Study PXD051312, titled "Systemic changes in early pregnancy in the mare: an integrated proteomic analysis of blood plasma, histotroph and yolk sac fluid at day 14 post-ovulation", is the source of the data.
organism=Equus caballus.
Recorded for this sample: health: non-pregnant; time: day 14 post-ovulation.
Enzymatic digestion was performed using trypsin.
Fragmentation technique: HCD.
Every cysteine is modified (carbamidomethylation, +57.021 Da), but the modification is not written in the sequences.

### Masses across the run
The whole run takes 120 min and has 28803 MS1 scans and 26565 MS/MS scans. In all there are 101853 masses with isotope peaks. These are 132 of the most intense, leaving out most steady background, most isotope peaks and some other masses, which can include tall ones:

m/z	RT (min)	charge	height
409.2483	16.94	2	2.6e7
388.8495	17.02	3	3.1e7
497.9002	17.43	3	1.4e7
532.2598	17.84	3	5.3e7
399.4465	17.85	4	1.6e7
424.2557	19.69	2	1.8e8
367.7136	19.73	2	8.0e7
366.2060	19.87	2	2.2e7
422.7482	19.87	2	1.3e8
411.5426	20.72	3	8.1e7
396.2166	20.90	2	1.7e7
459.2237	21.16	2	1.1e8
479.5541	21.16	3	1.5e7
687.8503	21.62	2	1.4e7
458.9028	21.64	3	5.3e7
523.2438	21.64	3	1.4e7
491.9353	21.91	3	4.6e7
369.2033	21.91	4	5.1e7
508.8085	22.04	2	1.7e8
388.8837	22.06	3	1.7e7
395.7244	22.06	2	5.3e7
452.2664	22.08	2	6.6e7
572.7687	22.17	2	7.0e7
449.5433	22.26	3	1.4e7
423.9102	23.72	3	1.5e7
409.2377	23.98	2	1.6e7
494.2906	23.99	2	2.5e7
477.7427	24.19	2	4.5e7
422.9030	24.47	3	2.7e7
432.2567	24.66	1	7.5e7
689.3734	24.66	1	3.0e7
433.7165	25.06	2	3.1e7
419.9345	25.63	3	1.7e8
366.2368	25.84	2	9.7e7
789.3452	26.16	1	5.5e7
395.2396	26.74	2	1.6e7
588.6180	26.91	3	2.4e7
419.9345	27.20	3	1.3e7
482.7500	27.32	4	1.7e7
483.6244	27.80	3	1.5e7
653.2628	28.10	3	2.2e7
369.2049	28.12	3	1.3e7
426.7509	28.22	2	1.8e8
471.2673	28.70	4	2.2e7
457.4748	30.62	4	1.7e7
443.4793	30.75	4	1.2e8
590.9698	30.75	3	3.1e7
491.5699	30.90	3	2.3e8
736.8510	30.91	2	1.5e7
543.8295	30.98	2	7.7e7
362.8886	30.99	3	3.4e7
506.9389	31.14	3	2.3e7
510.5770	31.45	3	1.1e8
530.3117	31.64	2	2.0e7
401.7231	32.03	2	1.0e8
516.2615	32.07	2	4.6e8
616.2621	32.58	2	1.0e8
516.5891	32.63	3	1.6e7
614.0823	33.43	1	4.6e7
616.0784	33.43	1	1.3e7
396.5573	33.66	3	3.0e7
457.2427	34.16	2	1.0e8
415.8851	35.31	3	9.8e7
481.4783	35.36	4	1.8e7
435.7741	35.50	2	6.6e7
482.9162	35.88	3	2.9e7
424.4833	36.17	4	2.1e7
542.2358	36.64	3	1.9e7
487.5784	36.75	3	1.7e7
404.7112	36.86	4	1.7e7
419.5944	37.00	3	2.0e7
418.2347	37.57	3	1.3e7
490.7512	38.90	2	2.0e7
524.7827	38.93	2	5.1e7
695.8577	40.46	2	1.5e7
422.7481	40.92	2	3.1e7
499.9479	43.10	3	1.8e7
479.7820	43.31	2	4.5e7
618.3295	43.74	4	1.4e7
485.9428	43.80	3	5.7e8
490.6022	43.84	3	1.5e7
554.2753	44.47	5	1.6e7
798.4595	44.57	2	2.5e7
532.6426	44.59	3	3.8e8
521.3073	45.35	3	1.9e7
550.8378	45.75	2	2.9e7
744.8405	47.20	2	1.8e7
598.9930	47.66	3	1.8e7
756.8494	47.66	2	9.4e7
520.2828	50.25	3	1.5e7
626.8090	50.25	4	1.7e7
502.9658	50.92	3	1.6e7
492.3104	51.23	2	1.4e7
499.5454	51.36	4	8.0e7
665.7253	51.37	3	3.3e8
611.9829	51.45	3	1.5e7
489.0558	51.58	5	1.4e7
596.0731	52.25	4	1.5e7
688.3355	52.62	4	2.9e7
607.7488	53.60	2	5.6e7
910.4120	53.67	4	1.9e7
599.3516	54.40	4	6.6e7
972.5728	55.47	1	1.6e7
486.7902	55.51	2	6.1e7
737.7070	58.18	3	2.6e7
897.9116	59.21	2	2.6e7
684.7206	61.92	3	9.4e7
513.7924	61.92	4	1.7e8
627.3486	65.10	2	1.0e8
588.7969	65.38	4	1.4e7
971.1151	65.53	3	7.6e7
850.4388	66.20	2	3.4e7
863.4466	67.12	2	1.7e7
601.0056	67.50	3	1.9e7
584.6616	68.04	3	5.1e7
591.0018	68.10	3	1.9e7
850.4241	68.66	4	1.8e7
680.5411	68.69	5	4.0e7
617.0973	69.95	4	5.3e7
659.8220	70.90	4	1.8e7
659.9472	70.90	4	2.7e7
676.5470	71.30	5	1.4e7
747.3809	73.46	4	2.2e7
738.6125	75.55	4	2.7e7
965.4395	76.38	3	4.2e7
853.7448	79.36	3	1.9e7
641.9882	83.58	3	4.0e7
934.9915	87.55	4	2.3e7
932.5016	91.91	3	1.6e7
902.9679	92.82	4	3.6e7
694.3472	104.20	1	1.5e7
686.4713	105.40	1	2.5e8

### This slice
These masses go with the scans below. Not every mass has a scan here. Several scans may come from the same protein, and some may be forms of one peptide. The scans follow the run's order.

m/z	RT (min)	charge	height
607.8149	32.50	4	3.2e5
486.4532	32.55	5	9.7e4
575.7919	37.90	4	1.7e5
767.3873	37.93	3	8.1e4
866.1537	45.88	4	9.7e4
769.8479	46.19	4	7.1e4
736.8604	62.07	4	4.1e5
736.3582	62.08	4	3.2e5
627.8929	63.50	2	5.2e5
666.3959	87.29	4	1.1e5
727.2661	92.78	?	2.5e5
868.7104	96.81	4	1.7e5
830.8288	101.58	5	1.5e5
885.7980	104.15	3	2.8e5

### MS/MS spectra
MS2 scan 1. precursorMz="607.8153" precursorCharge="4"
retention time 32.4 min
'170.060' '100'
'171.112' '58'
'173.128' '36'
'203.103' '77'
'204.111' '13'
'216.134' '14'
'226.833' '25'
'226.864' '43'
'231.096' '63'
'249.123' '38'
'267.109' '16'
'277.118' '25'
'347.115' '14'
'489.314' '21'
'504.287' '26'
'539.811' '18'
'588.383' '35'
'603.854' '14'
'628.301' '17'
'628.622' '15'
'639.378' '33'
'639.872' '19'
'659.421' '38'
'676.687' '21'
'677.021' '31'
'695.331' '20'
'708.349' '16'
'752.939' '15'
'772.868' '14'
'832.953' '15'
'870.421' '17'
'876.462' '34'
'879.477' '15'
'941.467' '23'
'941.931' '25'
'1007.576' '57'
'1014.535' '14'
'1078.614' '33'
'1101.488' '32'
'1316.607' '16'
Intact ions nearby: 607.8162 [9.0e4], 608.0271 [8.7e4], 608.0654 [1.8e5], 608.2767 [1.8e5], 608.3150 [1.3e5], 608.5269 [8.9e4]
Assigned peaks: 489.314 y4+ | 588.383 y5+ +V | 659.421 y6+ +A | 1007.576 y9+ +PNH | 504.287 y9++ | 1078.614 y10+ +A | 539.811 y10++ | 603.854 y11++ +K | 639.378 y12++ +A | 752.939 y14++ +NL | 832.953 y15++ +C | 876.462 y16++ +S | 1014.535 y18++ +FE | 676.687 y18+++ | 171.112 b2+ +AV | 677.021 y18+++ isotope
Likeliest peptide: AVTEFESCNLAKAPNHAVVSRK
Estimated confidence: near certain

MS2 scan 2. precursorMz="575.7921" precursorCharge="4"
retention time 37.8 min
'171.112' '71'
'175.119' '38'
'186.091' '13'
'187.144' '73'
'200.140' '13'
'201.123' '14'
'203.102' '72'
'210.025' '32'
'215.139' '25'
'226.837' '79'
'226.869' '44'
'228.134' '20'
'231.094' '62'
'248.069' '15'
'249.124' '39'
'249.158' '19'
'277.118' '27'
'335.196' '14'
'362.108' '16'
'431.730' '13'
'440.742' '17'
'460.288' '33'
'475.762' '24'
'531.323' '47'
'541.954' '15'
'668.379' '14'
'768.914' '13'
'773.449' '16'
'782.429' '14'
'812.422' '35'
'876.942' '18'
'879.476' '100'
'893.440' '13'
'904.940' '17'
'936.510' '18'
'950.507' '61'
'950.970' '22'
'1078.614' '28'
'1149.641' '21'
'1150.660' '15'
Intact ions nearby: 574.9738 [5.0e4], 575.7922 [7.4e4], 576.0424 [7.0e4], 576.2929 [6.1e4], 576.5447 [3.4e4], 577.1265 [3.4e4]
Against scan 1, the neutral mass is about 128.09 Da lighter. Shared peaks include that scan's b2+. Shifted by that mass, divided by the ion's charge: scan 1's y5+ to 460.288 (y4+ here), y6+ to 531.323 (y5+ here), y9+ to 879.476 (y8+ here), y10+ to 950.507 (y9+ here), y10++ to 475.762 (y9++ here).
Assigned peaks: 175.119 y1+ +R | 460.288 y4+ +VVS | 531.323 y5+ +A | 668.379 y6+ +H | 782.429 y7+ +N | 879.476 y8+ +P | 950.507 y9+ +A | 475.762 y9++ | 1078.614 y10+ +K | 1149.641 y11+ +A | 768.914 y14++ +CNL | 812.422 y15++ +S | 541.954 y15+++ | 876.942 y16++ +E | 171.112 b2+ +AV | 431.730 y8-NH3++ | 200.140 AK internal | 201.123 VT internal | 228.134 NL internal | 248.069 SC internal | 249.124 EF-CO internal | 277.118 EF internal
Likeliest peptide: AVTEFESCNLAKAPNHAVVSR
Estimated confidence: near certain

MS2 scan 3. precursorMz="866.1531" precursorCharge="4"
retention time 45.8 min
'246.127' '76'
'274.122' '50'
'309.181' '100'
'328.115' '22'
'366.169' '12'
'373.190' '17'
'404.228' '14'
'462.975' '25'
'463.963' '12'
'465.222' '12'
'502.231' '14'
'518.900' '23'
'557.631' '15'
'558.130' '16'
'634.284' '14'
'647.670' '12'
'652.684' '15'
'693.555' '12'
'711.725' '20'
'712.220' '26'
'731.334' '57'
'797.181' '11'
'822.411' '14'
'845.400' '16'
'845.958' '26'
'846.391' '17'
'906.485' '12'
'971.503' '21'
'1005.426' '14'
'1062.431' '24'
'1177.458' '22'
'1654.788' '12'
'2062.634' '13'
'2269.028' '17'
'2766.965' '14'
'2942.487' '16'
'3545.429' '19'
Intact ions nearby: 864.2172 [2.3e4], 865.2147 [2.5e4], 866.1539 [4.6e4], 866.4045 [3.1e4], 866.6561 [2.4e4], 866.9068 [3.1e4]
Assigned peaks: 404.228 y3+ +WAK | 634.284 y5+ +DD | 731.334 y6+ +P | 366.169 y6++ | 1005.426 y8+ +CN | 1062.431 y9+ +G | 1177.458 y10+ +D | 274.122 b2+ +CL | 373.190 b3+ +V | 502.231 b4+ +E | 906.485 b16++ | 647.670 b17+++ +E | 246.127 a2+ | 328.115 PDD internal
Likeliest peptide: CLVEKGDVAFVKHQTVEQNTDGCNPDDWAK selected as M+1
Estimated confidence: very likely

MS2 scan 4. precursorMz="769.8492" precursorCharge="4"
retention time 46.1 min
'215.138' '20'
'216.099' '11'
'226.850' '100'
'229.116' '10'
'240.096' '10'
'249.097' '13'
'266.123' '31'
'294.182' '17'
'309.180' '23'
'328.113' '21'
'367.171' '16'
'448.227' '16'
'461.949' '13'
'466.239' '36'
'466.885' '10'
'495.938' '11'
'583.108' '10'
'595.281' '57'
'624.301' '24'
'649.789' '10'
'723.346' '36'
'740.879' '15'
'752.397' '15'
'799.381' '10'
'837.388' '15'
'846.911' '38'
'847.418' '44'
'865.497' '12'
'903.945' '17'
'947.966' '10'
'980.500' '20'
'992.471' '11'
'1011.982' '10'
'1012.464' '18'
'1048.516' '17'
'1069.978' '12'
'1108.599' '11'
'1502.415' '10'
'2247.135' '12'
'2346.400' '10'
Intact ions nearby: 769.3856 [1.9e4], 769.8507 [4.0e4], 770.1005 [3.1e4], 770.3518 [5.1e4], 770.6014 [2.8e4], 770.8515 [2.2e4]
Assigned peaks: 294.182 y2+ +FK | 624.301 y5+ +SEN | 752.397 y6+ +K | 980.500 y8+ +DL | 1108.599 y9+ +K | 740.879 y12++ +DWA | 846.911 y14++ +PD | 903.945 y15++ +N | 1012.464 y17++ +GC | 1069.978 y18++ +D | 266.123 b2+ +HQ | 367.171 b3+ +T | 466.239 b4+ +V | 595.281 b5+ +E | 723.346 b6+ +Q | 837.388 b7+ +N | 249.097 b2-NH3+ | 448.227 b4-H2O+ | 216.099 NT internal | 328.113 PDD internal | 847.418 y14++ isotope
Likeliest peptide: HQTVEQNTDGCNPDDWAKDLKSENFK
Estimated confidence: near certain

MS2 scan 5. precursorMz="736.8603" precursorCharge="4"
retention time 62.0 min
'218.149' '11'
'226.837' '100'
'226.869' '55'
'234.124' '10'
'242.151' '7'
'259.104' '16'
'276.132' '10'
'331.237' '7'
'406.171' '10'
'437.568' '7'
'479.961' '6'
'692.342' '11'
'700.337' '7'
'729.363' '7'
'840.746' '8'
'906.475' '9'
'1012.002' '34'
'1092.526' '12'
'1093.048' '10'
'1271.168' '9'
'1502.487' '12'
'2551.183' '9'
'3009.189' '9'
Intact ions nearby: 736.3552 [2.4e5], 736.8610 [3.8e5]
Assigned peaks: 218.149 y2+ +AK | 331.237 y3+ +L | 692.342 y6+ +SCN | 1012.002 y18++ | 259.104 b3+ +SGN | 406.171 b4+ +F
Likeliest peptide: SGNFQLLCPDGTRKAVTEFESCNLAK selected as M+2
Estimated confidence: toss-up

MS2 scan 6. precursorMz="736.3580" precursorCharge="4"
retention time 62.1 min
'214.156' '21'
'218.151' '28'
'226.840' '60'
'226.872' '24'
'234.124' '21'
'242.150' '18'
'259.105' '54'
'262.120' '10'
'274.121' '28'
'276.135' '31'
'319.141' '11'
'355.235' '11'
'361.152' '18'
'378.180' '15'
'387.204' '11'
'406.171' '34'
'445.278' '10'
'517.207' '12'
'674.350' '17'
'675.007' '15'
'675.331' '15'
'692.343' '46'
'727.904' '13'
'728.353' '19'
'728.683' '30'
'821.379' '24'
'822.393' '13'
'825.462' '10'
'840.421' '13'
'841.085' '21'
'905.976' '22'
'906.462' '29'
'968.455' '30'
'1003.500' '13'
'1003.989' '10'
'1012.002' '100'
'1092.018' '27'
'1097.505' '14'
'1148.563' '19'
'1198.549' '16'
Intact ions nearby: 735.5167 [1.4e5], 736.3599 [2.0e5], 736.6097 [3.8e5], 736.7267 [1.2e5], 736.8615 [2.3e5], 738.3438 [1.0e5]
Assigned peaks: 218.151 y2+ +AK | 445.278 y4+ +NL | 692.343 y6+ +SC | 821.379 y7+ +E | 968.455 y8+ +F | 1097.505 y9+ +E | 1198.549 y10+ +T | 1012.002 y18++ | 675.007 y18+++ | 1092.018 y19++ +C | 728.353 y19+++ | 1148.563 y20++ +L | 259.105 b3+ +SGN | 406.171 b4+ +F | 1003.500 y18-NH3++ | 517.207 b5-NH3+ | 378.180 a4+ | 214.156 QL-CO internal | 234.124 NF-CO internal | 242.150 QL internal | 262.120 NF internal | 274.121 LC internal | 276.135 FQ internal | 319.141 GNF internal | 355.235 QLL internal | 728.683 y19+++ isotope
Likeliest peptide: SGNFQLLCPDGTRKAVTEFESCNLAK
Estimated confidence: near certain

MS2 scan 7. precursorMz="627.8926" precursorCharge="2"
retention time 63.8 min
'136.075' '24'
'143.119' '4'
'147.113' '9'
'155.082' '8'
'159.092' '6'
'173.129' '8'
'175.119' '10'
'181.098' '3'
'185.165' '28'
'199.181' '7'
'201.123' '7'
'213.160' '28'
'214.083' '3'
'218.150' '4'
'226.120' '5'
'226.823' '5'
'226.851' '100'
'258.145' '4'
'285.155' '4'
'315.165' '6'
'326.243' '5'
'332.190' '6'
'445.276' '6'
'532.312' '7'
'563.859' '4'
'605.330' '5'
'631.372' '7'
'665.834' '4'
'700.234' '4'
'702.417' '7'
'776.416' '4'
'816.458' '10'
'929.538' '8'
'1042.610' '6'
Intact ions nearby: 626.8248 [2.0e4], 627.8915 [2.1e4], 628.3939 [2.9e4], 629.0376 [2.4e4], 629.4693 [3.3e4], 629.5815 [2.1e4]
Assigned peaks: 147.113 y1+ +K | 218.150 y2+ +A | 332.190 y3+ +N | 445.276 y4+ +L | 532.312 y5+ +S | 631.372 y6+ +V | 702.417 y7+ +A | 816.458 y8+ +N | 929.538 y9+ +L | 1042.610 y10+ +L | 213.160 b2+ +LV | 326.243 b3+ +L | 201.123 y2-NH3+ | 315.165 y3-NH3+ | 185.165 a2+ | 258.145 AVS internal | 285.155 NAV internal
Likeliest peptide: LVLLNAVSLNAK
Estimated confidence: near certain

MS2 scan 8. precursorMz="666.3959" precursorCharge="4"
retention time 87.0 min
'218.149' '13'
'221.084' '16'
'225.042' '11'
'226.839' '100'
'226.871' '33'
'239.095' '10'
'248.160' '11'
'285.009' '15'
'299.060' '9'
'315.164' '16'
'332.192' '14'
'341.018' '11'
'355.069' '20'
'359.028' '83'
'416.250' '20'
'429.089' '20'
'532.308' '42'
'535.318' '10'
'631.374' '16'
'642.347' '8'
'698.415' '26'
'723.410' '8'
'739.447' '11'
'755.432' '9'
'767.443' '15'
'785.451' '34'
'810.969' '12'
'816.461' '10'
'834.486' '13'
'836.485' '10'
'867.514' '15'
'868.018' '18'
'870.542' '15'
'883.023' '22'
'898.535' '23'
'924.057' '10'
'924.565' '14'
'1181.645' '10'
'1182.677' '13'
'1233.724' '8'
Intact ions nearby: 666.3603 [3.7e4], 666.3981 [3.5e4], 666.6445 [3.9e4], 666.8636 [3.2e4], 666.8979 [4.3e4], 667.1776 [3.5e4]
Compared with scan 7, the neutral mass is about 1407.78 Da heavier. The peaks in common include scan 7's y2+, y3+, y5+, y6+ and y8+.
Assigned peaks: 218.149 y2+ +AK | 332.192 y3+ +N | 532.308 y5+ +SL | 631.374 y6+ +V | 816.461 y8+ +NA | 834.486 y16++ | 883.023 y17++ +P | 698.415 b6+ | 785.451 b7+ +S | 898.535 b8+ +L | 1181.645 b11+ +PAD | 810.969 b15++ | 867.514 b16++ +L | 924.057 b17++ +L | 315.164 y3-NH3+ | 767.443 b7-H2O+ | 870.542 a8+ | 868.018 b16++ isotope | 924.565 b17++ isotope
Likeliest peptide: ISRLLDSLPADARLVLLNAVSLNAK
Estimated confidence: near certain

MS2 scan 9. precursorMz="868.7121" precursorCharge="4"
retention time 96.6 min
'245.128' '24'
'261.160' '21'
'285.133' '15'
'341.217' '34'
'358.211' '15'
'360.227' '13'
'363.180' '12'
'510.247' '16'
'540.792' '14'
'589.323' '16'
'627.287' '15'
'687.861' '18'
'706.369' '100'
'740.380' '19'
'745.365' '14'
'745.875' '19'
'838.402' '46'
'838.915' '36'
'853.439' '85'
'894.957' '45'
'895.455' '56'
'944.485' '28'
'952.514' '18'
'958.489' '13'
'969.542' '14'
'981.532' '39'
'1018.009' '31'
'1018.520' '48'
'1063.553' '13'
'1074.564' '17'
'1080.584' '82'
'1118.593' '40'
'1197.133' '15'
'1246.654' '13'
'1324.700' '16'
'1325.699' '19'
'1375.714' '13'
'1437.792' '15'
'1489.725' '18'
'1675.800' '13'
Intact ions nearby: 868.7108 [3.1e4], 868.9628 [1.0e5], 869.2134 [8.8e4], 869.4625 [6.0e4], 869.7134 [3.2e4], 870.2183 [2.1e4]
Assigned peaks: 363.180 y3+ +MGR | 510.247 y4+ +F | 706.369 y6+ +PV | 853.439 y7+ +F | 981.532 y8+ +K | 1118.593 y9+ +H | 1246.654 y10+ +Q | 687.861 y11++ +Q | 1489.725 y12+ +D | 745.365 y12++ | 1675.800 y13+ +W | 838.402 y13++ | 894.957 y14++ +L | 944.485 y15++ +V | 1018.009 y16++ +F | 1074.564 y17++ +L | 341.217 b3+ +NLL | 952.514 b8+ | 1080.584 b9+ +Q | 540.792 b9++ | 589.323 b10++ +P | 1324.700 b11+ +F | 1437.792 b12+ +L | 1063.553 b9-NH3+ | 245.128 PF internal | 261.160 IF internal | 285.133 FH internal | 358.211 PFL internal | 360.227 LFV internal | 895.455 y14++ isotope | 1325.699 b11+ isotope
Likeliest peptide: NLLIFHVDQPFLFVLWDQQHKFPVFMGR
Estimated confidence: near certain

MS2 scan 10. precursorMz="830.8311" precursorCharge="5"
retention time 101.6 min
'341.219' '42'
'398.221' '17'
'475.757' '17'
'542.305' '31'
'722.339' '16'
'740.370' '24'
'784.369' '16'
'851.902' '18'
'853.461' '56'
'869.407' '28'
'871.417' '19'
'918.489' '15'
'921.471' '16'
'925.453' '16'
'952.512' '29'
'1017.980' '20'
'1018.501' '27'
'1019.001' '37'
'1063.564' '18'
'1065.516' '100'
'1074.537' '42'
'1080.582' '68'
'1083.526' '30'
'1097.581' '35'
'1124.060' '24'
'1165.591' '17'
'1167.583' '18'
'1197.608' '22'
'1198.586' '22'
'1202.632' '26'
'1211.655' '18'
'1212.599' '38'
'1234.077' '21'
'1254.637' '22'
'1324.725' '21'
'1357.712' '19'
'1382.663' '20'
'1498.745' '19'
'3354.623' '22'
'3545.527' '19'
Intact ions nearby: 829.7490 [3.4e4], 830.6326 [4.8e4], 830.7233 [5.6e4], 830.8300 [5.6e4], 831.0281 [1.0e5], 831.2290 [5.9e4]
Assigned peaks: 1382.663 y12+ | 1083.526 y18++ | 341.219 b3+ +NLL | 952.512 b8+ | 1080.582 b9+ +Q | 1324.725 b11+ +PF | 1063.564 b9-NH3+ | 398.221 IFH internal
Likeliest peptide: NLLIFHVDQPFLFVLWDQQHKFPVFMGRVYDPMA selected as M+2
Estimated confidence: toss-up

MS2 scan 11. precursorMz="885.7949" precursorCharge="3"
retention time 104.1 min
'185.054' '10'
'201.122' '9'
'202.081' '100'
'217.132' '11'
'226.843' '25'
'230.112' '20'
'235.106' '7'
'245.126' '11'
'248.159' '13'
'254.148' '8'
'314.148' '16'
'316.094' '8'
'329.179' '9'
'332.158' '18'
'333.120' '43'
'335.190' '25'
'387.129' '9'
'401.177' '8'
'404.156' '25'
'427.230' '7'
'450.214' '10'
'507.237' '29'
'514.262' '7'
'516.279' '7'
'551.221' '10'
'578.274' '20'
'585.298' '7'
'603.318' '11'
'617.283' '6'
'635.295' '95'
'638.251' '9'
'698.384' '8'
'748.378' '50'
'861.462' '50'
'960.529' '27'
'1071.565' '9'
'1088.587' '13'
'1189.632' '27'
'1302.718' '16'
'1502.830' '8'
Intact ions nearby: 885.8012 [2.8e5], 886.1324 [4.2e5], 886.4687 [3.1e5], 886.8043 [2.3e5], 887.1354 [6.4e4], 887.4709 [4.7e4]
Assigned peaks: 248.159 y2+ +TK | 335.190 y3+ +S | 450.214 y4+ +D | 507.237 y5+ +G | 578.274 y6+ +A | 635.295 y7+ +G | 748.378 y8+ +L | 861.462 y9+ +L | 960.529 y10+ +V | 1088.587 y11+ +Q | 1189.632 y12+ +T | 1302.718 y13+ +L | 1502.830 y15+ +SL | 202.081 b2+ +SN | 333.120 b3+ +M | 404.156 b4+ +A | 551.221 b5+ +F | 638.251 b6+ +S | 617.283 y7-H2O+ | 1071.565 y11-NH3+ | 185.054 b2-NH3+ | 316.094 b3-NH3+ | 387.129 b4-NH3+ | 201.122 SI internal | 217.132 PF-CO internal | 230.112 TQ internal | 235.106 FS internal | 245.126 PF internal | 314.148 FSP-H2O internal | 329.179 TQV internal | 332.158 FSP internal | 516.279 PFSIA internal
Likeliest peptide: SNMAFSPFSIASLLTQVLLGAGDSTK
Estimated confidence: near certain

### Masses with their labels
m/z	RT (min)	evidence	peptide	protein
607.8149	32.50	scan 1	AVTEFESCNLAKAPNHAVVSRK	a variant or close relative of TF
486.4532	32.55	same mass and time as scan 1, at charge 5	AVTEFESCNLAKAPNHAVVSRK	a variant or close relative of TF
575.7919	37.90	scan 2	AVTEFESCNLAKAPNHAVVSR	a variant or close relative of TF
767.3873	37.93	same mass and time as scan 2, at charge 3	AVTEFESCNLAKAPNHAVVSR	a variant or close relative of TF
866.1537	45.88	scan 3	CLVEKGDVAFVKHQTVEQNTDGCNPDDWAK selected as M+1	a variant or close relative of TF
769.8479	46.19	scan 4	HQTVEQNTDGCNPDDWAKDLKSENFK	a variant or close relative of TF
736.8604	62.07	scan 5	SGNFQLLCPDGTRKAVTEFESCNLAK selected as M+2 (uncertain)	a variant or close relative of TF, if the peptide is right
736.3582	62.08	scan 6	SGNFQLLCPDGTRKAVTEFESCNLAK	a variant or close relative of TF
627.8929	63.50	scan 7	LVLLNAVSLNAK	SERPING1
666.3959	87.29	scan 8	ISRLLDSLPADARLVLLNAVSLNAK	SERPING1
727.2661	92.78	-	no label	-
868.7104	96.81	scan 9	NLLIFHVDQPFLFVLWDQQHKFPVFMGR	SERPING1
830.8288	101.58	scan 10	NLLIFHVDQPFLFVLWDQQHKFPVFMGRVYDPMA selected as M+2 (uncertain)	SERPING1, if the peptide is right
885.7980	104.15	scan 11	SNMAFSPFSIASLLTQVLLGAGDSTK	SERPING1

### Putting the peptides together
- Scans 1, 2, 3, 4 and 6: 5 peptides of Serotransferrin (TF, P27425) or of its close relatives. Scan 5 may belong here too.
- Scans 7, 8, 9 and 11: 4 peptides of Serpin family G member 1 (SERPING1, F7CZW9). These scans cover residues 233-258, 342-366 and 535-562 of its 568 residues. Scan 10 may belong here too.